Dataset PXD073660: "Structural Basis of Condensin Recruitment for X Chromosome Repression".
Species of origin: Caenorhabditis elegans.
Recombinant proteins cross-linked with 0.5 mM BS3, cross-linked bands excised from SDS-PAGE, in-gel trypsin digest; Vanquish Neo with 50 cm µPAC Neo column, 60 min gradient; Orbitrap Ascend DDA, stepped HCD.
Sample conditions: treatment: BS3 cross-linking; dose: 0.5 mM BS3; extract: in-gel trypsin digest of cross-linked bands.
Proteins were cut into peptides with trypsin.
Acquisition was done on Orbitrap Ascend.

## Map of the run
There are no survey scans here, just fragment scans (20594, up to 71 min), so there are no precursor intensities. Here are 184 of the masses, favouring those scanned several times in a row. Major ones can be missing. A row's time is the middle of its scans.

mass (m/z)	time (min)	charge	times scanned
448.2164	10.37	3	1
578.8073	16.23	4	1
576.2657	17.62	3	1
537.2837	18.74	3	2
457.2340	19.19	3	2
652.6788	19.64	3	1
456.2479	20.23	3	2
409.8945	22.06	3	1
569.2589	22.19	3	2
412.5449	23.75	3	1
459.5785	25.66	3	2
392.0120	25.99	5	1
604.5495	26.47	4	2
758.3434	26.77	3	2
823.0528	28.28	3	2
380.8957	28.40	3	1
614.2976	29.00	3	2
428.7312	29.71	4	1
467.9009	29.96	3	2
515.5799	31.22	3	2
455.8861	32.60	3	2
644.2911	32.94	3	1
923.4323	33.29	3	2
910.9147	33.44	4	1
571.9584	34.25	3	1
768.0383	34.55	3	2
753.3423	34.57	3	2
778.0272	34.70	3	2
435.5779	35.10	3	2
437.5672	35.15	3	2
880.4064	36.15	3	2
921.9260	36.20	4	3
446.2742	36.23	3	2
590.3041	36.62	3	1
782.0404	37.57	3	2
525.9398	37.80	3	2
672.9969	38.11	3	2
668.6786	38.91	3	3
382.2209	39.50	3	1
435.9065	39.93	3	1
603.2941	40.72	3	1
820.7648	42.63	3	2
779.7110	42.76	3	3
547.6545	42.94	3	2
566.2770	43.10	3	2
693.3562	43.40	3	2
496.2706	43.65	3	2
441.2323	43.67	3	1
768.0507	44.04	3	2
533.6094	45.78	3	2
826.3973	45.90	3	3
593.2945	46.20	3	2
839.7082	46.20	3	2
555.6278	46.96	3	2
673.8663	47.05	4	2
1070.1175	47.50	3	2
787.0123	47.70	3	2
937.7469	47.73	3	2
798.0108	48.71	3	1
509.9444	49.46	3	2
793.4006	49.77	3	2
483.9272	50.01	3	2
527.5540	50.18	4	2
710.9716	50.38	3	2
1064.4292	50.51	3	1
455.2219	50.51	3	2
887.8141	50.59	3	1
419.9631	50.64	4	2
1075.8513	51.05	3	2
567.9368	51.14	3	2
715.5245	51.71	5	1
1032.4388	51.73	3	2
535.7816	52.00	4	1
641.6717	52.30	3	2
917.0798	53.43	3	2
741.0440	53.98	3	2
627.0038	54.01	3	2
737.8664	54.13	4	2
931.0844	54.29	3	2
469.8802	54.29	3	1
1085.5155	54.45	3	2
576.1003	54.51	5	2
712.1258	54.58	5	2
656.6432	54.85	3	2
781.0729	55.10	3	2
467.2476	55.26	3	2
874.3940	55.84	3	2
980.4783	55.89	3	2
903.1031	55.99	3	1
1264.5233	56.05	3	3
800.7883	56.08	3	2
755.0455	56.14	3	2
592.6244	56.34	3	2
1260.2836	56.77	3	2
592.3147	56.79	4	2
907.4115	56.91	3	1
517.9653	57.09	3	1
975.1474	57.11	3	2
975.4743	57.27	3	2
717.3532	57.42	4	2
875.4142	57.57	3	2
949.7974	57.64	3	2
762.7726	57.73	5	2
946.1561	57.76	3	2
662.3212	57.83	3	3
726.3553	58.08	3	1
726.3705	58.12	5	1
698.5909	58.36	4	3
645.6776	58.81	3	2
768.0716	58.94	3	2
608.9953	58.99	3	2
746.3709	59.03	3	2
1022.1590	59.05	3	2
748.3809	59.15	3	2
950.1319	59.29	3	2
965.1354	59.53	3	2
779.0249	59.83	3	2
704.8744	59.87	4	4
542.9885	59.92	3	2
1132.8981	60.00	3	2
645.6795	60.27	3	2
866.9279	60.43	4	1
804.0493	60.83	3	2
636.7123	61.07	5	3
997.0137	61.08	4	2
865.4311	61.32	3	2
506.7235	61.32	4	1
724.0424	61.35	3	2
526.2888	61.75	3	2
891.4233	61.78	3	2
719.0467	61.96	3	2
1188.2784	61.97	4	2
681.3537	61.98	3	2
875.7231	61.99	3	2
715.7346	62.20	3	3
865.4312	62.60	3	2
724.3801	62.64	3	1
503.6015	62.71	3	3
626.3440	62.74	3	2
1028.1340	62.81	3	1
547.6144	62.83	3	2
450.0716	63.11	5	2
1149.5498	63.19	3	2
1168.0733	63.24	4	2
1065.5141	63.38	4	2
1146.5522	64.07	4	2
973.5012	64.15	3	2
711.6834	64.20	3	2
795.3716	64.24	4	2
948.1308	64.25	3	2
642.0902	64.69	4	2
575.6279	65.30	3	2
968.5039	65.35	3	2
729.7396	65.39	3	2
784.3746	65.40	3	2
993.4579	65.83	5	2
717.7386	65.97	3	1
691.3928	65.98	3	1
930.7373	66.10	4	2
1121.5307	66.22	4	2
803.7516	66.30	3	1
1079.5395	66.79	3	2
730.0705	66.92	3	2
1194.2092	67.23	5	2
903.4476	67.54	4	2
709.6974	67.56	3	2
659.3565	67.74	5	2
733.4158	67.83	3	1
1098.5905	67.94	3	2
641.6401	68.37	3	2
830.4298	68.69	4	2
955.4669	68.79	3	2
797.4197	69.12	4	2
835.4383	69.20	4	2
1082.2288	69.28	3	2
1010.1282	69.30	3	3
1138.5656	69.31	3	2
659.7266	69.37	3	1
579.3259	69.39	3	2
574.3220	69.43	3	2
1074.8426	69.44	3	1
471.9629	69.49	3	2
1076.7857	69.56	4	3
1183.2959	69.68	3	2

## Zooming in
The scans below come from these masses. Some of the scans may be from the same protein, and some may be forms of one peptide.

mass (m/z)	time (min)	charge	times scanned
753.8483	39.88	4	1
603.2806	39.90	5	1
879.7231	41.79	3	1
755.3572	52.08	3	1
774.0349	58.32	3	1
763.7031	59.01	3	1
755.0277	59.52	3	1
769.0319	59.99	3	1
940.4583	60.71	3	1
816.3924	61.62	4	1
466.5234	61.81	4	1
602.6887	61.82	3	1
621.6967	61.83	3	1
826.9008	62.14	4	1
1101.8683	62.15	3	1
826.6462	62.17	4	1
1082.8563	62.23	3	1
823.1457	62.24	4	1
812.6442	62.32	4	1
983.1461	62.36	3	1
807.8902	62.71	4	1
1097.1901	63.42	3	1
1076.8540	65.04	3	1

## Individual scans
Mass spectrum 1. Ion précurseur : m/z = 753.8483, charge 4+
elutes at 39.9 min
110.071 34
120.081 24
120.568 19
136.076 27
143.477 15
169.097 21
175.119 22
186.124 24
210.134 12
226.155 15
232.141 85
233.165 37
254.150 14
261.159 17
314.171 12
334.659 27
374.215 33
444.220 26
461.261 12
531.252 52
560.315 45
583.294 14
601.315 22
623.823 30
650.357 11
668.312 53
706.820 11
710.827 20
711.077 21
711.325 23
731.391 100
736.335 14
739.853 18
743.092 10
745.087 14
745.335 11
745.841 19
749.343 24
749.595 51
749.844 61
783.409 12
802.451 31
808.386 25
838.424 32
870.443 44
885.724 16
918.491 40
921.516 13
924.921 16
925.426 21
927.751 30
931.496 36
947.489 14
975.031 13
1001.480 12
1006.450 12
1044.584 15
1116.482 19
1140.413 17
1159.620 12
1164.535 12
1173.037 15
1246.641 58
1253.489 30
Matches: {"ATK[+57.0215]GSVC[+57.0215]NSSNSFHSLNYYGIHSPDGR": "40%", "[+57.0215]-ATKGSVC[+57.0215]NSSNSFHSLNYYGIHSPDGR": "20%", "other": "40%"}
The peaks do not settle the modification site.
Fragment ions, taking the likeliest candidate: 110.071 (immonium H), 120.081 (immonium F), 136.076 (immonium Y), 175.119 (y1), 232.141 (y2), 334.659 (y6++), 444.220 (y4), 531.252 (y5), 668.312 (y6), 710.827 (y25++++), 711.077 (y25++++ isotope), 711.325 (y25++++ 2nd isotope), 739.853 (y13++), 749.343 (precursor-H2O++++), 749.595 (precursor-NH3++++), 749.844 (precursor-NH3++++ isotope), 808.386 (y14++), 838.424 (y8), 885.724 (y24+++), 924.921 (b17++), 925.426 (y16++), 927.751 (b25+++), 1001.480 (y9), 1006.450 (b18++), 1116.482 (b20++), 1164.535 (y10), 1173.037 (b21++)

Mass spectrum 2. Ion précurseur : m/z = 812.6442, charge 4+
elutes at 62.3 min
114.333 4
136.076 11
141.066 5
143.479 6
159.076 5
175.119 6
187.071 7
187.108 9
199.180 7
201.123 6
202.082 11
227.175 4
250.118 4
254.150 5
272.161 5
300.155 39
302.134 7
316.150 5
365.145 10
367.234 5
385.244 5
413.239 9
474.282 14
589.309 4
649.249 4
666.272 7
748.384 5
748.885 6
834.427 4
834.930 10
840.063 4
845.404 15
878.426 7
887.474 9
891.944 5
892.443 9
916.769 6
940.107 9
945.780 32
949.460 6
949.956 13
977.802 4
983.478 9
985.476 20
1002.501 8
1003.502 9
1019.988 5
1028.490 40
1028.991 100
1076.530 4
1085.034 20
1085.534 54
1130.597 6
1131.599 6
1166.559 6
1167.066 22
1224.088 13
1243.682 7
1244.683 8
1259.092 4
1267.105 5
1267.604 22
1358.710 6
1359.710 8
Matches: {"ADLLSDVSNYISADDTAHDLKDAN[+0.9840]IDWLR": "35%", "other": "65%"}
Fragment ions: 136.076 (immonium Y), 159.076 (a2), 175.119 (y1), 187.071 (b2), 187.108 (internal VS), 199.180 (internal LL-CO), 201.123 (internal LS), 202.082 (internal SN), 227.175 (internal LL), 272.161 (a3), 300.155 (b3), 413.239 (b4), 474.282 (y3), 589.309 (y4), 748.885 (y12++), 834.930 (y14++), 845.404 (y22+++), 878.426 (y23+++), 892.443 (y15++), 916.769 (y24+++), 945.780 (y25+++), 949.956 (y16++), 983.478 (y26+++), 985.476 (y17++), 1003.502 (y8), 1019.988 (y18-H2O++), 1028.991 (y18++), 1076.530 (y19-H2O++), 1085.534 (y19++), 1131.599 (y9), 1167.066 (y20++), 1224.088 (y21++), 1244.683 (y10), 1259.092 (y22-NH3++), 1267.604 (y22++), 1359.710 (y11)

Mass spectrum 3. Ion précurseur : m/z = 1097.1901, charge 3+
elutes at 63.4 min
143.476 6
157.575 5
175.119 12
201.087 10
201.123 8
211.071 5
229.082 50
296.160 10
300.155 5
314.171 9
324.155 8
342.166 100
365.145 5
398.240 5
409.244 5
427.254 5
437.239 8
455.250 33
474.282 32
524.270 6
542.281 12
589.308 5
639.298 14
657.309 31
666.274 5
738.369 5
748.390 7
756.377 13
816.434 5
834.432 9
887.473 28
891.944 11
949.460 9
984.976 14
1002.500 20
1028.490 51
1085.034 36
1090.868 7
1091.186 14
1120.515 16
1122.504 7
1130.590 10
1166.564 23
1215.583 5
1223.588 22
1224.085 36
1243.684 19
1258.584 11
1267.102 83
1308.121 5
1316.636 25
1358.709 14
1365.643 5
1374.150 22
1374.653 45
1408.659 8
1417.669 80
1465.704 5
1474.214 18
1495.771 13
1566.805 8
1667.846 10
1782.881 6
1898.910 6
Matches: not identified

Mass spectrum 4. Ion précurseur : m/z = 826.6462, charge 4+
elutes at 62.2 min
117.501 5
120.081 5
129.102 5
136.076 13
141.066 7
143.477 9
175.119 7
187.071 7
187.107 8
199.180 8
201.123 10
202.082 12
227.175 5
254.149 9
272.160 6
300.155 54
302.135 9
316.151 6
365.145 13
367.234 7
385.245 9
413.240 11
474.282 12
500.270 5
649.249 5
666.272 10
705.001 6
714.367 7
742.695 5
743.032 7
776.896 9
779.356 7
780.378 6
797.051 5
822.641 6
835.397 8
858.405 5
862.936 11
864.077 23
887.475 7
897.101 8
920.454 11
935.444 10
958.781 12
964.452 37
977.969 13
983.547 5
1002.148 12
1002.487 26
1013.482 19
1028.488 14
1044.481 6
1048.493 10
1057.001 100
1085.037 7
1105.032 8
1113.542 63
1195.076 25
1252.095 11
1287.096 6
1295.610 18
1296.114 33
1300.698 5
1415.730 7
Matches: {"ADLLSDVSNYISADDTAHDLK[+57.0215]DANIDWLR": "65%", "other": "35%"}
Fragment ions: 136.076 (immonium Y), 175.119 (y1), 187.071 (b2), 187.107 (internal VS), 199.180 (internal LL-CO), 201.123 (internal LS), 202.082 (internal SN), 227.175 (internal LL), 272.160 (a3), 300.155 (b3), 302.135 (internal SDV), 316.151 (internal LSD), 365.145 (internal SNY), 385.245 (a4), 413.240 (b4), 474.282 (y3), 500.270 (b5), 705.001 (y18+++), 714.367 (b7), 742.695 (y19+++), 743.032 (y19+++ isotope), 776.896 (y12++), 797.051 (y20+++), 862.936 (y14++), 864.077 (y22+++), 887.475 (y7), 897.101 (y23+++), 920.454 (y15++), 935.444 (y24+++), 964.452 (y25+++), 977.969 (y16++), 1002.148 (y26+++), 1002.487 (y26+++ isotope), 1013.482 (y17++), 1048.493 (y18-NH3++), 1057.001 (y18++), 1105.032 (y19-NH3++), 1113.542 (y19++), 1195.076 (y20++), 1252.095 (y21++), 1287.096 (y22-NH3++), 1295.610 (y22++), 1296.114 (y22++ isotope), 1300.698 (y10), 1415.730 (y11)

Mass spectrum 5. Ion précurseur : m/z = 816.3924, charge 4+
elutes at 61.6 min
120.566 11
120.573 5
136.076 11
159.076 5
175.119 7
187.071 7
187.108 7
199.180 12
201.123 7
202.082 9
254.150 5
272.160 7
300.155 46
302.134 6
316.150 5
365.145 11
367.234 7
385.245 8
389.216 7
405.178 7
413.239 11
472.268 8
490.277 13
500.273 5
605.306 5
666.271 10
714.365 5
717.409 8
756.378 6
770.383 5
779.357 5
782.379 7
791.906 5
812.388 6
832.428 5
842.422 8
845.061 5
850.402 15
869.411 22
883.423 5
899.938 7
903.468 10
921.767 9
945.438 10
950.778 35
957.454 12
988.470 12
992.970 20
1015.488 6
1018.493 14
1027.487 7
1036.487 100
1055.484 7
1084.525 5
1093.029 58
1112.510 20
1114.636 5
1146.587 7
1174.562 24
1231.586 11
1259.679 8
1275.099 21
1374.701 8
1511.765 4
Matches: {"ADLLSDVSNYISADDTAHDLKDANIDW[+15.9949]LR": "75%", "other": "25%"}
Fragment ions: 136.076 (immonium Y), 159.076 (a2), 175.119 (y1), 187.071 (b2), 187.108 (internal VS), 201.123 (internal LS), 202.082 (internal SN), 272.160 (a3), 300.155 (b3), 302.134 (internal SDV), 316.150 (internal LSD), 365.145 (internal SNY), 385.245 (a4), 413.239 (b4), 472.268 (y3-H2O), 490.277 (y3), 500.273 (b5), 605.306 (y4), 714.365 (b7), 756.378 (y12++), 791.906 (y13++), 832.428 (y6), 842.422 (y14++), 850.402 (y22+++), 883.423 (y23+++), 899.938 (y15++), 903.468 (y7), 921.767 (y24+++), 950.778 (y25+++), 957.454 (y16++), 988.470 (y26+++), 992.970 (y17++), 1018.493 (y8), 1027.487 (y18-H2O++), 1036.487 (y18++), 1084.525 (y19-NH3++), 1093.029 (y19++), 1146.587 (y9), 1174.562 (y20++), 1231.586 (y21++), 1259.679 (y10), 1275.099 (y22++), 1374.701 (y11), 1511.765 (y12)

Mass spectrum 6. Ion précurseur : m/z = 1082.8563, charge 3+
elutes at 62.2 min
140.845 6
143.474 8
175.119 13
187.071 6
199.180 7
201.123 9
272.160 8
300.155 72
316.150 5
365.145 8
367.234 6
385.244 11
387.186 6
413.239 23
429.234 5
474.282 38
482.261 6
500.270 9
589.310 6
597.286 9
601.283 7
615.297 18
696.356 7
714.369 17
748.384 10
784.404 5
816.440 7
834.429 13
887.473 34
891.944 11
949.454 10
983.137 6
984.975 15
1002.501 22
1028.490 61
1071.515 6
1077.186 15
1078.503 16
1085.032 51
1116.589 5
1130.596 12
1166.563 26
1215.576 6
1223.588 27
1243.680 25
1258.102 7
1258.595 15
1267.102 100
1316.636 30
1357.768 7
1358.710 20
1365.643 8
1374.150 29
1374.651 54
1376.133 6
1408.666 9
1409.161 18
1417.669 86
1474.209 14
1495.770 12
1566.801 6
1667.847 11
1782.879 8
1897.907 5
Matches: {"ADLLSDVSNYISADDTAHDLKDANIDWLR": "99%"}
Fragment ions: 175.119 (y1), 187.071 (b2), 201.123 (internal LS), 272.160 (a3), 300.155 (b3), 316.150 (internal LSD), 365.145 (internal SNY), 385.244 (a4), 387.186 (internal ISAD), 413.239 (b4), 429.234 (internal DLLS), 474.282 (y3), 482.261 (b5-H2O), 500.270 (b5), 589.310 (y4), 597.286 (b6-H2O), 615.297 (b6), 696.356 (b7-H2O), 714.369 (b7), 748.384 (y12++), 816.440 (y6), 834.429 (y14++), 887.473 (y7), 891.944 (y15++), 949.454 (y16++), 983.137 (y26+++), 984.975 (y17++), 1002.501 (y8), 1028.490 (y18++), 1077.186 (precursor-NH3+++), 1078.503 (b10), 1085.032 (y19++), 1130.596 (y9), 1166.563 (y20++), 1223.588 (y21++), 1243.680 (y10), 1258.102 (y22-H2O++), 1258.595 (y22-NH3++), 1267.102 (y22++), 1316.636 (y23++), 1358.710 (y11), 1365.643 (y24-NH3++), 1374.150 (y24++), 1374.651 (y24++ isotope), 1408.666 (y25-H2O++), 1409.161 (y25-NH3++), 1417.669 (y25++), 1474.209 (y26++), 1495.770 (y12), 1566.801 (y13), 1667.847 (y14), 1782.879 (y15), 1897.907 (y16)

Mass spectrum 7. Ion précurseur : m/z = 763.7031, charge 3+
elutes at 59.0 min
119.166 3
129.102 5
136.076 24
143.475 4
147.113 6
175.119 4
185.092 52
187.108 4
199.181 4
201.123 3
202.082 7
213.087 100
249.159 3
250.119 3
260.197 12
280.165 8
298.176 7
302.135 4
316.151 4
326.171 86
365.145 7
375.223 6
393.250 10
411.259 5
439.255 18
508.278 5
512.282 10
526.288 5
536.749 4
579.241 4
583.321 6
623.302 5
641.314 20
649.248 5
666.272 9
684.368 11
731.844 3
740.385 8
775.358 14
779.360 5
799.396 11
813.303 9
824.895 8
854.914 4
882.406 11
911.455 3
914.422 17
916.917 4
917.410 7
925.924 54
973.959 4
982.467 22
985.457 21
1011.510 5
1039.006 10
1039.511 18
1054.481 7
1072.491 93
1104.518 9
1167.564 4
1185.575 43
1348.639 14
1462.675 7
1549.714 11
Matches: {"[+26.0157]-ADLLSDVSNYISADDTAHDLK": "90%"}
Fragment ions: 129.102 (y1-H2O), 136.076 (immonium Y), 147.113 (y1), 185.092 (a2), 187.108 (internal VS), 201.123 (internal LS), 202.082 (internal SN), 213.087 (b2), 260.197 (y2), 298.176 (a3), 302.135 (internal SDV), 316.151 (internal LSD), 326.171 (b3), 365.145 (internal SNY), 375.223 (y3), 411.259 (a4), 439.255 (b4), 508.278 (b5-H2O), 512.282 (y4), 526.288 (b5), 536.749 (y10++), 583.321 (y5), 623.302 (b6-H2O), 641.314 (b6), 684.368 (y6), 731.844 (y13++), 740.385 (b7), 775.358 (y14++), 799.396 (y7), 824.895 (y15++), 882.406 (y16++), 914.422 (y8), 916.917 (y17-H2O++), 917.410 (y17-NH3++), 925.924 (y17++), 973.959 (y18-NH3++), 982.467 (y18++), 985.457 (y9), 1039.006 (y19++), 1039.511 (y19++ isotope), 1054.481 (y10-H2O), 1072.491 (y10), 1104.518 (b10), 1167.564 (y11-H2O), 1185.575 (y11), 1348.639 (y12), 1462.675 (y13), 1549.714 (y14)

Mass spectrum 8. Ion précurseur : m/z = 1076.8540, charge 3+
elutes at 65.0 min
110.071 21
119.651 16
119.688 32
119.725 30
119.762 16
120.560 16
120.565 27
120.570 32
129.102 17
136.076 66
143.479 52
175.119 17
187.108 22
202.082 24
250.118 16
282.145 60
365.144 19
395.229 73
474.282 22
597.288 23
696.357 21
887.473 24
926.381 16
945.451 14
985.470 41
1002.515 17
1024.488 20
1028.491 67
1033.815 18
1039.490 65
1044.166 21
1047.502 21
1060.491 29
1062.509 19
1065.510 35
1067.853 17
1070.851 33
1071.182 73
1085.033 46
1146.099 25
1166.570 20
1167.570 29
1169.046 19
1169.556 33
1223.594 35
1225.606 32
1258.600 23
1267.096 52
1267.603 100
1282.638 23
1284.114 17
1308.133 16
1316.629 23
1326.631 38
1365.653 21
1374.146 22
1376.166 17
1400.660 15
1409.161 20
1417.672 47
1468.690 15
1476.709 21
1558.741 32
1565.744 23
Matches: {"AD[-18.0106]LLSDVSNYISADDTAHDLKDANIDWLR": "40%", "other": "60%"}
Fragment ions: 110.071 (immonium H), 136.076 (immonium Y), 175.119 (y1), 187.108 (internal VS), 202.082 (internal SN), 282.145 (b3), 365.144 (internal SNY), 395.229 (b4), 474.282 (y3), 597.288 (b6), 696.357 (b7), 887.473 (y7), 985.470 (y8-NH3), 1028.491 (y18++), 1060.491 (b10), 1070.851 (precursor-H2O+++), 1071.182 (precursor-NH3+++), 1085.033 (y19++), 1166.570 (y20++), 1223.594 (y21++), 1258.600 (y22-NH3++), 1267.096 (y22++), 1267.603 (y22++ isotope), 1308.133 (y23-NH3++), 1316.629 (y23++), 1374.146 (y24++), 1409.161 (y25-NH3++), 1417.672 (y25++)

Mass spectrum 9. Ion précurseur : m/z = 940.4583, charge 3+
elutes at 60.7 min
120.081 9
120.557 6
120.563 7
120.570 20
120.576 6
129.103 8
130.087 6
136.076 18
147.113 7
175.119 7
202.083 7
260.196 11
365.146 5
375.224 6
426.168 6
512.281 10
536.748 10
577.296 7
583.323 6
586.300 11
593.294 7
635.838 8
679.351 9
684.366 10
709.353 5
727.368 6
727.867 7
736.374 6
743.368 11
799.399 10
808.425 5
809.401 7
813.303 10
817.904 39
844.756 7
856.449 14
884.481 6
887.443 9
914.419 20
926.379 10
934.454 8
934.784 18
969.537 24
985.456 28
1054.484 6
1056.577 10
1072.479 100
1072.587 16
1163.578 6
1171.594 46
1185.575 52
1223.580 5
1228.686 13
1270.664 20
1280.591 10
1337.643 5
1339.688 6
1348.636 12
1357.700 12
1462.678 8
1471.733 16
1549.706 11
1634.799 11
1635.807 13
Against scan 7, the neutral mass is about 530.27 Da heavier. Recurring here: that scan's y8, y9, y10, y10++, y11, y12, y13 and y14. Moved by the same mass: that scan's b2 to 743.368 (b7 here), b3 to 856.449 (b8 here), b4 to 969.537 (b9 here), b5 to 1056.577 (b10 here), b6 to 1171.594 (b11 here).
Matches: {"ATDLRADLLSDVSNYISADDTAHDLK": "99%"}
Fragment ions: 129.103 (y1-H2O), 130.087 (y1-NH3), 136.076 (immonium Y), 147.113 (y1), 202.083 (internal SN), 260.196 (y2), 365.146 (internal SNY), 375.224 (y3), 512.281 (y4), 536.748 (y10++), 577.296 (b11-H2O++), 583.323 (y5), 586.300 (b11++), 593.294 (y11++), 635.838 (b12++), 679.351 (b13++), 684.366 (y6), 727.368 (b14-H2O++), 727.867 (b14-H2O++ isotope), 736.374 (b14++), 743.368 (b7), 799.399 (y7), 817.904 (b15++), 844.756 (y23+++), 856.449 (b8), 914.419 (y8), 934.454 (precursor-H2O+++), 934.784 (precursor-NH3+++), 969.537 (b9), 985.456 (y9), 1054.484 (y10-H2O), 1056.577 (b10), 1072.479 (y10), 1171.594 (b11), 1185.575 (y11), 1270.664 (b12), 1280.591 (b24++), 1339.688 (b13-H2O), 1348.636 (y12), 1357.700 (b13), 1462.678 (y13), 1471.733 (b14), 1549.706 (y14), 1634.799 (b15), 1635.807 (b15 isotope)

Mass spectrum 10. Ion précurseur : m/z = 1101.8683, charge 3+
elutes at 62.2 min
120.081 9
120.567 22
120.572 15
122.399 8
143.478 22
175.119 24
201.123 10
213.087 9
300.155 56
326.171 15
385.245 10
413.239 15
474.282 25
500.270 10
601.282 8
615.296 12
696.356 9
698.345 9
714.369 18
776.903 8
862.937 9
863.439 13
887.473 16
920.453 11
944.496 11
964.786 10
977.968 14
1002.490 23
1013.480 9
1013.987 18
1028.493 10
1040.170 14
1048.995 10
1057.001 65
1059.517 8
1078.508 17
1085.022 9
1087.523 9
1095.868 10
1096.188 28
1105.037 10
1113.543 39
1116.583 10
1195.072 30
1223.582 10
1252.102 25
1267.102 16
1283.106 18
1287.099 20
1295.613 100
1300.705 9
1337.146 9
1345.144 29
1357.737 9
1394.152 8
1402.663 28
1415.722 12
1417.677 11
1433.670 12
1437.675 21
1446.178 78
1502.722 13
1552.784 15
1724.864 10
Matches: {"ADLLSDVSNYISADDTAHDLK[+57.0215]DANIDWLR": "45%", "ADLLSDVSNYISADDTAHDLKD[+57.0215]ANIDWLR": "20%", "ADLLSDVSNYISADDTAHDLKDANID[+57.0215]WLR": "10%", "other": "25%"}
The peaks do not settle the modification site.
Fragment ions, taking the likeliest candidate: 175.119 (y1), 201.123 (internal LS), 300.155 (b3), 385.245 (a4), 413.239 (b4), 474.282 (y3), 500.270 (b5), 615.296 (b6), 696.356 (b7-H2O), 714.369 (b7), 776.903 (y12++), 862.937 (y14++), 863.439 (y14++ isotope), 887.473 (y7), 920.453 (y15++), 977.968 (y16++), 1002.490 (y8), 1013.480 (y17++), 1013.987 (y17++ isotope), 1057.001 (y18++), 1078.508 (b10), 1095.868 (precursor-H2O+++), 1096.188 (precursor-NH3+++), 1105.037 (y19-NH3++), 1113.543 (y19++), 1195.072 (y20++), 1252.102 (y21++), 1287.099 (y22-NH3++), 1295.613 (y22++), 1300.705 (y10), 1345.144 (y23++), 1394.152 (y24-NH3++), 1402.663 (y24++), 1415.722 (y11), 1437.675 (y25-NH3++), 1446.178 (y25++), 1502.722 (y26++), 1552.784 (y12), 1724.864 (y14)

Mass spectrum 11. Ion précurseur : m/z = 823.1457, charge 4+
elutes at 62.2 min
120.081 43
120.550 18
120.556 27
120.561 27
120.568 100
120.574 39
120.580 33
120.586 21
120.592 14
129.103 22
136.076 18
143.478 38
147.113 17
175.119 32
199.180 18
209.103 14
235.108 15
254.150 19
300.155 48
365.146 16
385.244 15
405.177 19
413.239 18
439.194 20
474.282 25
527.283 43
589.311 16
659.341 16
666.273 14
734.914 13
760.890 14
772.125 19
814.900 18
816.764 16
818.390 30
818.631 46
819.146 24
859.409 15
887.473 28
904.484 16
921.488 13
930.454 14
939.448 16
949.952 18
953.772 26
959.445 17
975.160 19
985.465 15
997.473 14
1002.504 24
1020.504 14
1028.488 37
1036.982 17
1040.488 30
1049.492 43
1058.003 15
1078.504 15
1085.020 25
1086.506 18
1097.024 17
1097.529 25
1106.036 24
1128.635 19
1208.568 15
Matches: unassigned

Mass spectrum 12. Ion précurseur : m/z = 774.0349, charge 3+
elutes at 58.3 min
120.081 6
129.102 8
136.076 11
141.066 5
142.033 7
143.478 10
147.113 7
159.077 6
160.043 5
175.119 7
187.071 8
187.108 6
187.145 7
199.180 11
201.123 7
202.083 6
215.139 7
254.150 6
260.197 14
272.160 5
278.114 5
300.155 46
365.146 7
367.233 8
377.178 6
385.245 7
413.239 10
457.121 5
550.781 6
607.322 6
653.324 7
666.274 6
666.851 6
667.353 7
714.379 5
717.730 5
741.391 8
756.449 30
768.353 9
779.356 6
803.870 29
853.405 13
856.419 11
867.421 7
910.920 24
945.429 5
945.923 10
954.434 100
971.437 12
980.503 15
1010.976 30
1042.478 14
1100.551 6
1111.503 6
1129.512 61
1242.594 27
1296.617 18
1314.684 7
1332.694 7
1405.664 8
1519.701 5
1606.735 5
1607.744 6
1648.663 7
Compared with scan 6, the neutral mass is about 926.46 Da lighter. Shared peaks include that scan's b2, b3 and b4. Shifted by that mass, divided by the ion's charge: that scan's y14 to 741.391 (y6 here), y15 to 856.419 (y7 here), y16 to 971.437 (y8 here), y22++ to 803.870 (y14++ here), y23++ to 853.405 (y15++ here).
Matches: {"ADLLSDVSNYISADDTAH[+57.0215]DLK": "50%", "ADLLSDVSNYISADDTAHD[+57.0215]LK": "20%", "other": "30%"}
The peaks do not settle the modification site.
Fragment ions, taking the likeliest candidate: 129.102 (y1-H2O), 136.076 (immonium Y), 147.113 (y1), 159.077 (a2), 187.071 (b2), 187.108 (internal VS), 201.123 (internal LS), 202.083 (internal SN), 260.197 (y2), 272.160 (a3), 278.114 (internal NY), 300.155 (b3), 365.146 (internal SNY), 385.245 (a4), 413.239 (b4), 741.391 (y6), 803.870 (y14++), 853.405 (y15++), 856.419 (y7), 910.920 (y16++), 945.429 (y17-H2O++), 945.923 (y17-NH3++), 954.434 (y17++), 971.437 (y8), 1010.976 (y18++), 1042.478 (y9), 1111.503 (y10-H2O), 1129.512 (y10), 1242.594 (y11), 1405.664 (y12), 1519.701 (y13), 1606.735 (y14), 1607.744 (y14 isotope)

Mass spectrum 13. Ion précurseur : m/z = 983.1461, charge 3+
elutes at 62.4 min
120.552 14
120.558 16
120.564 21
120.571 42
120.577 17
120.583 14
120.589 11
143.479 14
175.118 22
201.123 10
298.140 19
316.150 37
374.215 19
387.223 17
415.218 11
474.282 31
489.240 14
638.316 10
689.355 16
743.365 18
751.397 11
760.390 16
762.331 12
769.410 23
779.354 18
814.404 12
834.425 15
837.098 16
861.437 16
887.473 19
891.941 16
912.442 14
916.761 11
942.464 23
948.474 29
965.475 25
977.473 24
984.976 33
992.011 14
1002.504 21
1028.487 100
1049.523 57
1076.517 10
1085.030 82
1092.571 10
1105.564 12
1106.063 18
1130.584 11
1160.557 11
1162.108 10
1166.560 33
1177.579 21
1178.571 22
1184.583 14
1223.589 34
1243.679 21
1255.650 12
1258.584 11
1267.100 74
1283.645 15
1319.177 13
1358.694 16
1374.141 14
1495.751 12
Relative to scan 6, the neutral mass is about 299.13 Da lighter. The peaks in common include scan 6's y15++, y17++, y18++, y19++, y20++, y21++, y22++ and y24++. Moved by the same mass: scan 6's b10 to 779.354 (b7 here).
Matches: {"LSDVSNYISADDTAHDLKDANIDWLR": "90%"}
Fragment ions: 175.118 (y1), 201.123 (b2), 298.140 (b3-H2O), 316.150 (b3), 387.223 (a4), 415.218 (b4), 474.282 (y3), 762.331 (b7-NH3), 779.354 (b7), 834.425 (y14++), 887.473 (y7), 891.941 (y15++), 977.473 (precursor-NH3+++), 984.976 (y17++), 1002.504 (y8), 1028.487 (y18++), 1076.517 (y19-NH3++), 1085.030 (y19++), 1130.584 (y9), 1166.560 (y20++), 1223.589 (y21++), 1243.679 (y10), 1258.584 (y22-NH3++), 1267.100 (y22++), 1358.694 (y11), 1374.141 (y24++), 1495.751 (y12)

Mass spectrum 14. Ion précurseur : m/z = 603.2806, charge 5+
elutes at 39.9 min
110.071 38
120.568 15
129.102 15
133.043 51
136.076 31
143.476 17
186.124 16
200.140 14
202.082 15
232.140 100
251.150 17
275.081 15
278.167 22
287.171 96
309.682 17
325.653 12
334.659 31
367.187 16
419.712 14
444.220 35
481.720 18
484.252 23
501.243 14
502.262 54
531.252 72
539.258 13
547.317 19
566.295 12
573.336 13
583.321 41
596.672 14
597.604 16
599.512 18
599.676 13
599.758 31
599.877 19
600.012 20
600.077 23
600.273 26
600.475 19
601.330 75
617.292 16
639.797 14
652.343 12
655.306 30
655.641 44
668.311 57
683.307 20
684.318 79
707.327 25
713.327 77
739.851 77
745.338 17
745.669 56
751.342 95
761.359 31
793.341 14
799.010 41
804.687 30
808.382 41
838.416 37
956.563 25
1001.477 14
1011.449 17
Matches: {"[+57.0215]-ATKGSVC[+57.0215]NSSNSFHSLNYYGIHSPDGR": "70%", "other": "30%"}
Fragment ions: 110.071 (immonium H), 133.043 (immonium C(cam)), 136.076 (immonium Y), 186.124 (internal KG), 202.082 (internal NS), 232.140 (y2), 251.150 (internal IH), 275.081 (internal C[+57.0215]N), 287.171 (internal TKG), 325.653 (y6-H2O++), 334.659 (y6++), 419.712 (y8++), 444.220 (y4), 481.720 (b9++), 484.252 (b5-H2O), 501.243 (y9++), 502.262 (b5), 531.252 (y5), 539.258 (y14+++), 573.336 (a6), 583.321 (b6-H2O), 599.676 (precursor-H2O^5), 599.877 (precursor-NH3^5), 600.077 (precursor-NH3^5 isotope), 600.273 (precursor-NH3^5 2nd isotope), 600.475 (precursor-NH3^5 3rd isotope), 601.330 (b6), 617.292 (y16+++), 639.797 (y11++), 655.306 (y17+++), 655.641 (y17+++ isotope), 668.311 (y6), 684.318 (y18+++), 713.327 (y19+++), 739.851 (y13++), 751.342 (y20+++), 761.359 (b7), 804.687 (y21+++), 808.382 (y14++), 838.416 (y8), 1001.477 (y9)

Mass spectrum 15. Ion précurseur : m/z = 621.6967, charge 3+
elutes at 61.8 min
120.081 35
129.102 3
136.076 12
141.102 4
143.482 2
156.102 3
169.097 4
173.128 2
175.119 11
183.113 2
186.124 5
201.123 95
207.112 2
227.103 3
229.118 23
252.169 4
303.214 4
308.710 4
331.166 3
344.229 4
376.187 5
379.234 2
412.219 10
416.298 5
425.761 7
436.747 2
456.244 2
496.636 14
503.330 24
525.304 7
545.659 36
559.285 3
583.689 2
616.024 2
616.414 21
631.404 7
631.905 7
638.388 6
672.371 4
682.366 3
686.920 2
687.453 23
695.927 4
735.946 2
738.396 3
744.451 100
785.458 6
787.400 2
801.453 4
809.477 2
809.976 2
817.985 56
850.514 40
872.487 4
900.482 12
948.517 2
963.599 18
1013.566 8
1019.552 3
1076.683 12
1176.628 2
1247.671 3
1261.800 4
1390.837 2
Matches: {"DIFPEK[+57.0215]LIYALSIKR": "90%"}
Fragment ions: 120.081 (immonium F), 136.076 (immonium Y), 175.119 (y1), 201.123 (a2), 227.103 (internal PE), 229.118 (b2), 252.169 (y4++), 303.214 (y2), 308.710 (y5++), 344.229 (y6++), 376.187 (b3), 412.219 (internal PEK[+57.0215]), 416.298 (y3), 425.761 (y7++), 496.636 (y12+++), 503.330 (y4), 525.304 (internal PEK[+57.0215]L), 545.659 (y13+++), 559.285 (internal FPEK[+57.0215]), 616.024 (precursor-NH3+++), 616.414 (y5), 631.404 (y10++), 631.905 (y10++ isotope), 638.388 (internal PEK[+57.0215]LI), 672.371 (b11-NH3++), 686.920 (y11-H2O++), 687.453 (y6), 695.927 (y11++), 744.451 (y12++), 787.400 (b6), 801.453 (internal PEK[+57.0215]LIY), 809.477 (y13-NH3++), 809.976 (y13-NH3++ isotope), 817.985 (y13++), 850.514 (y7), 872.487 (a7), 900.482 (b7), 963.599 (y8), 1013.566 (b8), 1076.683 (y9), 1176.628 (b9), 1247.671 (b10), 1261.800 (y10), 1390.837 (y11)

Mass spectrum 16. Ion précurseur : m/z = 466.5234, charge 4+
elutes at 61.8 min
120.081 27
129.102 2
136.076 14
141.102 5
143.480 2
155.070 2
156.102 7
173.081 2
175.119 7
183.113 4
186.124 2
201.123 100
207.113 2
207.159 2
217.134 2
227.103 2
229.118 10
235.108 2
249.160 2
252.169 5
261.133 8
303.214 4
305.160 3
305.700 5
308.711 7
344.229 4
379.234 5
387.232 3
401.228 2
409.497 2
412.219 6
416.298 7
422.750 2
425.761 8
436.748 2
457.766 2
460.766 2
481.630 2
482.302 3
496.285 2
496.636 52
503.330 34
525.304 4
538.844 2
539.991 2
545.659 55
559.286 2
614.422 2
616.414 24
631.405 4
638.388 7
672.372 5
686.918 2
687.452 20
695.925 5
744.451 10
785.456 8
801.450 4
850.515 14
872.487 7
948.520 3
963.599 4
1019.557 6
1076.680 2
Same neutral mass as scan 15, in a different charge state and at about the same time. Shared peaks include that scan's y7++, y8, y9, y10++, y11++, y12++, y12+++ and y13+++.
Matches: {"DIFPEK[+57.0215]LIYALSIKR": "85%", "other": "15%"}
Fragment ions: 120.081 (immonium F), 136.076 (immonium Y), 175.119 (y1), 201.123 (a2), 207.113 (internal YA-CO), 227.103 (internal PE), 229.118 (b2), 235.108 (internal YA), 252.169 (y4++), 303.214 (y2), 308.711 (y5++), 344.229 (y6++), 409.497 (y13++++), 412.219 (internal PEK[+57.0215]), 416.298 (y3), 425.761 (y7++), 482.302 (y8++), 496.636 (y12+++), 503.330 (y4), 525.304 (internal PEK[+57.0215]L), 538.844 (y9++), 545.659 (y13+++), 559.286 (internal FPEK[+57.0215]), 616.414 (y5), 631.405 (y10++), 638.388 (internal PEK[+57.0215]LI), 672.372 (b11-NH3++), 686.918 (y11-H2O++), 687.452 (y6), 695.925 (y11++), 744.451 (y12++), 801.450 (internal PEK[+57.0215]LIY), 850.515 (y7), 963.599 (y8), 1076.680 (y9)

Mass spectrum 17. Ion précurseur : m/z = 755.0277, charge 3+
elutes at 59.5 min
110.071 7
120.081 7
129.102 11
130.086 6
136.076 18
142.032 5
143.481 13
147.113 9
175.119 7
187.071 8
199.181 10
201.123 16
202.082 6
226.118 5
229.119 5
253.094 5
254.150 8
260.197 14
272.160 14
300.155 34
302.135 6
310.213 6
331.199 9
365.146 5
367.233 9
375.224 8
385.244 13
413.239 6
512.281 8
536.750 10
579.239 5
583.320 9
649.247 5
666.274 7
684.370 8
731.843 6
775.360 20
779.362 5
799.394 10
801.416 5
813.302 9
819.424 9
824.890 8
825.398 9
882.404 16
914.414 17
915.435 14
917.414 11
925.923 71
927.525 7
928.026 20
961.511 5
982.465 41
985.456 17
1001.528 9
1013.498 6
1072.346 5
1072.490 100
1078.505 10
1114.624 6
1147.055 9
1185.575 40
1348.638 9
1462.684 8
Relative to scan 7, this peptide measures about 26.03 Da lighter. Shared peaks include that scan's y12, y13, y13++, y14++, y15++, y16++, y17++ and y18++. Shifted by that mass: scan 7's b4 to 413.239, b10 to 1078.505.
Matches: {"ADLLSDVSNYISADDTAHDLK": "99%"}
Fragment ions: 110.071 (immonium H), 129.102 (y1-H2O), 130.086 (y1-NH3), 136.076 (immonium Y), 147.113 (y1), 187.071 (b2), 201.123 (internal LS), 202.082 (internal SN), 229.119 (internal DL), 253.094 (internal HD), 260.197 (y2), 272.160 (a3), 300.155 (b3), 302.135 (internal SDV), 365.146 (internal SNY), 375.224 (y3), 385.244 (a4), 413.239 (b4), 512.281 (y4), 536.750 (y10++), 583.320 (y5), 684.370 (y6), 731.843 (y13++), 775.360 (y14++), 799.394 (y7), 824.890 (y15++), 825.398 (y15++ isotope), 882.404 (y16++), 914.414 (y8), 915.435 (b9), 917.414 (y17-NH3++), 925.923 (y17++), 982.465 (y18++), 985.456 (y9), 1072.490 (y10), 1078.505 (b10), 1185.575 (y11), 1348.638 (y12), 1462.684 (y13)

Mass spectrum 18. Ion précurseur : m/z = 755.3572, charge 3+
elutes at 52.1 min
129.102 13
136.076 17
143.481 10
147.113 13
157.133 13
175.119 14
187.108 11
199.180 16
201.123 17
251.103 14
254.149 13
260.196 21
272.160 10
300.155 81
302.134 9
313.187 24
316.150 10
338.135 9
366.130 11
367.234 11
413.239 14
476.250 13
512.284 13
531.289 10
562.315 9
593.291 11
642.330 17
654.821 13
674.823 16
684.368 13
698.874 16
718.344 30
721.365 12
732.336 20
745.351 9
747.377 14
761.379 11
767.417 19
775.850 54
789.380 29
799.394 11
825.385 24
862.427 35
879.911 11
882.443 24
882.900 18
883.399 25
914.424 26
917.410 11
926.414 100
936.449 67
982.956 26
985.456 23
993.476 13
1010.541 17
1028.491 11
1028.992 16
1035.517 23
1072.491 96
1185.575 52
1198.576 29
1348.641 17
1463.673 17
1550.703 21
Against scan 17, the neutral mass is about 0.99 Da heavier. The peaks in common include that scan's y4, y6, y7, y8, y9, y10, y11 and y12. Shifted by that mass, divided by the ion's charge: that scan's y13 to 1463.673, y13++ to 732.336, y14++ to 775.850, y15++ to 825.385, y16++ to 882.900.
Matches: {"ADLLSDVSN[+0.9840]YISADDTAHDLK": "99%"}
Fragment ions: 129.102 (y1-H2O), 136.076 (immonium Y), 147.113 (y1), 187.108 (internal VS), 201.123 (internal LS), 260.196 (y2), 272.160 (a3), 300.155 (b3), 302.134 (internal SDV), 316.150 (internal LSD), 366.130 (internal SN[+0.9840]Y), 413.239 (b4), 512.284 (y4), 593.291 (y11++), 674.823 (y12++), 684.368 (y6), 732.336 (y13++), 775.850 (y14++), 799.394 (y7), 825.385 (y15++), 882.900 (y16++), 883.399 (y16++ isotope), 914.424 (y8), 917.410 (y17-H2O++), 926.414 (y17++), 982.956 (y18++), 985.456 (y9), 1072.491 (y10), 1185.575 (y11), 1348.641 (y12), 1463.673 (y13), 1550.703 (y14)

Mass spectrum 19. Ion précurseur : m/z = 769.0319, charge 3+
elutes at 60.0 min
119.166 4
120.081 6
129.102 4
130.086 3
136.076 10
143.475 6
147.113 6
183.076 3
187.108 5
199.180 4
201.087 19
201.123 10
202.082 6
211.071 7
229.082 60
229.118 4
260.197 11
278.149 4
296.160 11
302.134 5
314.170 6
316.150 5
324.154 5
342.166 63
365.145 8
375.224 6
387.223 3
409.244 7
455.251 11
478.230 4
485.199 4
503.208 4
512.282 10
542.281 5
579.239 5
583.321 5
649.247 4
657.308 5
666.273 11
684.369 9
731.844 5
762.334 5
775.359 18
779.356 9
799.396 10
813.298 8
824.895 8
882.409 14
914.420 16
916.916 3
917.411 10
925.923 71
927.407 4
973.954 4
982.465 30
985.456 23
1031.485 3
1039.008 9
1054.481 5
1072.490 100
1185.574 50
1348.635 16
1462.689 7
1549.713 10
Compared with scan 17, the neutral mass is about 42.01 Da heavier. Shared peaks include that scan's y12, y13, y13++, y14++, y15++, y16++, y17++ and y18++. Shifted by that mass: that scan's b2 to 229.082, b3 to 342.166, b4 to 455.251.
Matches: {"[+42.0106]-ADLLSDVSNYISADDTAHDLK": "80%", "other": "20%"}
Fragment ions: 129.102 (y1-H2O), 130.086 (y1-NH3), 136.076 (immonium Y), 147.113 (y1), 187.108 (internal VS), 201.087 (a2), 201.123 (internal LS), 202.082 (internal SN), 211.071 (b2-H2O), 229.082 (b2), 229.118 (internal DL), 260.197 (y2), 302.134 (internal SDV), 314.170 (a3), 316.150 (internal LSD), 324.154 (b3-H2O), 342.166 (b3), 365.145 (internal SNY), 375.224 (y3), 455.251 (b4), 478.230 (internal SNYI), 512.282 (y4), 542.281 (b5), 583.321 (y5), 657.308 (b6), 684.369 (y6), 731.844 (y13++), 775.359 (y14++), 799.396 (y7), 824.895 (y15++), 882.409 (y16++), 914.420 (y8), 916.916 (y17-H2O++), 917.411 (y17-NH3++), 925.923 (y17++), 973.954 (y18-NH3++), 982.465 (y18++), 985.456 (y9), 1039.008 (y19++), 1054.481 (y10-H2O), 1072.490 (y10), 1185.574 (y11), 1348.635 (y12), 1462.689 (y13), 1549.713 (y14)

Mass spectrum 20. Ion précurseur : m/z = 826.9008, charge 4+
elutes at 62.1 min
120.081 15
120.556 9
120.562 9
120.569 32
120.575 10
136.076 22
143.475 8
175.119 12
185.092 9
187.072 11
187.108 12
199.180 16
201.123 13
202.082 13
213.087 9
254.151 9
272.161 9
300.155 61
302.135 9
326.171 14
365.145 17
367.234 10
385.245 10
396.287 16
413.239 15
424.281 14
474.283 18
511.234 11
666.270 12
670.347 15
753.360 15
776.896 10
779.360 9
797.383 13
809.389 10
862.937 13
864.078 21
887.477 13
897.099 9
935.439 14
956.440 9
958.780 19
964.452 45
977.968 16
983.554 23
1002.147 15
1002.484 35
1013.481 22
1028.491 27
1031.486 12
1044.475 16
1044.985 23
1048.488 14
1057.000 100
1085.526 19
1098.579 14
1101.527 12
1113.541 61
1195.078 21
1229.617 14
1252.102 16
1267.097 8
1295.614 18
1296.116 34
Matches: none found

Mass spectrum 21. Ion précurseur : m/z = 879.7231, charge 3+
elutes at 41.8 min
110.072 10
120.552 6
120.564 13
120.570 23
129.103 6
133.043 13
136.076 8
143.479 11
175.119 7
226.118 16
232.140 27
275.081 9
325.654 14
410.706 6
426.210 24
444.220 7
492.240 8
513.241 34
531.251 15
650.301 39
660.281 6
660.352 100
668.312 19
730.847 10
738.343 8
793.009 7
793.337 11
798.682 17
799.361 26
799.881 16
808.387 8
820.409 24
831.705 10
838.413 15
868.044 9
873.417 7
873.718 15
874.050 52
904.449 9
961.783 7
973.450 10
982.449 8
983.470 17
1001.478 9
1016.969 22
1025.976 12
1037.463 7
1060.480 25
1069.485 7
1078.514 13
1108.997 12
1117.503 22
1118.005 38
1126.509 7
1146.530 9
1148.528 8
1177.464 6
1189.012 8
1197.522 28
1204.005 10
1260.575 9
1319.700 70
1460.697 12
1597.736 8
Matches: no peptide assigned

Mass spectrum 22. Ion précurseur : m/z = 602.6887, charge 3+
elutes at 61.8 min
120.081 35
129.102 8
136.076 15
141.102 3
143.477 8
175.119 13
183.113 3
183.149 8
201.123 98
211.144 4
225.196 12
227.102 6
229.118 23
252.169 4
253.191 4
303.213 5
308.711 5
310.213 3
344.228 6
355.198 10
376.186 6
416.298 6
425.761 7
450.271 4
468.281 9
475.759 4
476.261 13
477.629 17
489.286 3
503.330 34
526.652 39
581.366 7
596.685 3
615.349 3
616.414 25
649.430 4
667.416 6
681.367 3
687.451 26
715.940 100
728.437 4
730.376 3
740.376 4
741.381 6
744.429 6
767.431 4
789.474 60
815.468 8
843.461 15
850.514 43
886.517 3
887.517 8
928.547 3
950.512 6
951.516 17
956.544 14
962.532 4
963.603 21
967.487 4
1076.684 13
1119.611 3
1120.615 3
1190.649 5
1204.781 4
Relative to scan 16, this peptide measures about 57.02 Da lighter. Shared peaks include scan 16's y5, y5++, y6, y6++, y7, y7++, y8 and y9. Moved by the same mass, divided by the ion's charge: scan 16's y11++ to 667.416, y12++ to 715.940, y12+++ to 477.629, y13+++ to 526.652.
Matches: {"DIFPEKLIYALSIKR": "99%"}
Fragment ions: 120.081 (immonium F), 136.076 (immonium Y), 175.119 (y1), 201.123 (a2), 227.102 (internal PE), 229.118 (b2), 252.169 (y4++), 303.213 (y2), 308.711 (y5++), 344.228 (y6++), 355.198 (internal PEK), 376.186 (b3), 416.298 (y3), 425.761 (y7++), 468.281 (internal PEKL), 477.629 (y12+++), 503.330 (y4), 526.652 (y13+++), 581.366 (internal PEKLI), 596.685 (precursor-H2O+++), 616.414 (y5), 667.416 (y11++), 687.451 (y6), 715.940 (y12++), 730.376 (b6), 744.429 (internal PEKLIY), 789.474 (y13++), 815.468 (a7), 843.461 (b7), 850.514 (y7), 928.547 (a8), 956.544 (b8), 963.603 (y8), 1076.684 (y9), 1119.611 (b9), 1120.615 (b9 isotope), 1190.649 (b10), 1204.781 (y10)

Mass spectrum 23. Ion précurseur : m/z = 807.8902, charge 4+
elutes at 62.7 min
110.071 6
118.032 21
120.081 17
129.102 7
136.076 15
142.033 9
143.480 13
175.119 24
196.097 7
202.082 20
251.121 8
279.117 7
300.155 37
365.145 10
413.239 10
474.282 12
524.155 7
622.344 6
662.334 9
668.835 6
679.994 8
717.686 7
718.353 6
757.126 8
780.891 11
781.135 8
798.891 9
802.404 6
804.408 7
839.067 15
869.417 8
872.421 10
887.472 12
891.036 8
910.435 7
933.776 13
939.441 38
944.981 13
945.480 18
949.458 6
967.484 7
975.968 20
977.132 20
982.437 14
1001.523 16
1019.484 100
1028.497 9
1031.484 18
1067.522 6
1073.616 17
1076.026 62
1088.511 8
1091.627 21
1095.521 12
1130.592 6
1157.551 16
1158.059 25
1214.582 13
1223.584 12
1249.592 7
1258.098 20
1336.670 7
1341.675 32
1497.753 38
Matches: {"ADLLSDVSNYISADDT[-18.0106]AHDLKDANIDWLR": "25%", "ADLLSDVSNYISAD[-18.0106]DTAHDLKDANIDWLR": "20%", "ADLLSDVSNYISADD[-18.0106]TAHDLKDANIDWLR": "20%", "ADLLSDVSNYISADDTAHD[-18.0106]LKDANIDWLR": "15%", "other": "20%"}
The peaks do not settle the modification site.
Fragment ions, taking the likeliest candidate: 110.071 (immonium H), 136.076 (immonium Y), 175.119 (y1), 202.082 (internal SN), 300.155 (b3), 365.145 (internal SNY), 413.239 (b4), 474.282 (y3), 622.344 (y10++), 679.994 (y18+++), 717.686 (y19+++), 839.067 (y22+++), 887.472 (y7), 910.435 (y24+++), 939.441 (y25+++), 975.968 (y17++), 977.132 (y26+++), 1019.484 (y18++), 1067.522 (y19-NH3++), 1076.026 (y19++), 1130.592 (y9), 1157.551 (y20++), 1158.059 (y20++ isotope), 1214.582 (y21++), 1249.592 (y22-NH3++), 1258.098 (y22++), 1341.675 (y11-NH3)

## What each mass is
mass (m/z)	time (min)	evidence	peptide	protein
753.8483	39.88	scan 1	ATK[+57.0215]GSVC[+57.0215]NSSNSFHSLNYYGIHSPDGR (only a guess)	dpy-26, if the peptide is right
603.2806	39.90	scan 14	[+57.0215]-ATKGSVC[+57.0215]NSSNSFHSLNYYGIHSPDGR (uncertain)	dpy-26, if the peptide is right
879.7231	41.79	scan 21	unlabelled	-
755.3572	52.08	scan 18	ADLLSDVSN[+0.9840]YISADDTAHDLK	dpy-26
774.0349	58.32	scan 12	ADLLSDVSNYISADDTAH[+57.0215]DLK (uncertain)	dpy-26, if the peptide is right
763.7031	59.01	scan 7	[+26.0157]-ADLLSDVSNYISADDTAHDLK	dpy-26
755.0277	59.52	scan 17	ADLLSDVSNYISADDTAHDLK	dpy-26
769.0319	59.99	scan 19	[+42.0106]-ADLLSDVSNYISADDTAHDLK (uncertain)	dpy-26, if the peptide is right
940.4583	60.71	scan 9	ATDLRADLLSDVSNYISADDTAHDLK	dpy-26
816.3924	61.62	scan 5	ADLLSDVSNYISADDTAHDLKDANIDW[+15.9949]LR (uncertain)	dpy-26, if the peptide is right
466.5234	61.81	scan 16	DIFPEK[+57.0215]LIYALSIKR	dpy-26
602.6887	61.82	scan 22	DIFPEKLIYALSIKR	dpy-26
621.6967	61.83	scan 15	DIFPEK[+57.0215]LIYALSIKR	dpy-26
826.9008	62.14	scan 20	unlabelled	-
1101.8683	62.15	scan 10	ADLLSDVSNYISADDTAHDLK[+57.0215]DANIDWLR (only a guess)	dpy-26, if the peptide is right
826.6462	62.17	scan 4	ADLLSDVSNYISADDTAHDLK[+57.0215]DANIDWLR (uncertain)	dpy-26, if the peptide is right
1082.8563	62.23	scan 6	ADLLSDVSNYISADDTAHDLKDANIDWLR	dpy-26
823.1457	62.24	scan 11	unlabelled	-
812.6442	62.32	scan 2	ADLLSDVSNYISADDTAHDLKDAN[+0.9840]IDWLR (only a guess)	dpy-26, if the peptide is right
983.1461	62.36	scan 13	LSDVSNYISADDTAHDLKDANIDWLR	dpy-26
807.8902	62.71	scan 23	ADLLSDVSNYISADDT[-18.0106]AHDLKDANIDWLR (only a guess)	dpy-26, if the peptide is right
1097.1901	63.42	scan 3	unlabelled	-
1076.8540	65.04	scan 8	AD[-18.0106]LLSDVSNYISADDTAHDLKDANIDWLR (only a guess)	dpy-26, if the peptide is right

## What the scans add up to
- Scans 6, 7, 9, 13, 15, 16, 17, 18 and 22: 5 peptides of Condensin complex subunit dpy-26 (dpy-26, G5EGE9). These scans cover residues 215-263 of its 1263 residues. Scans 1, 2, 4, 5, 8, 10, 12, 14, 19 and 23 may belong here too.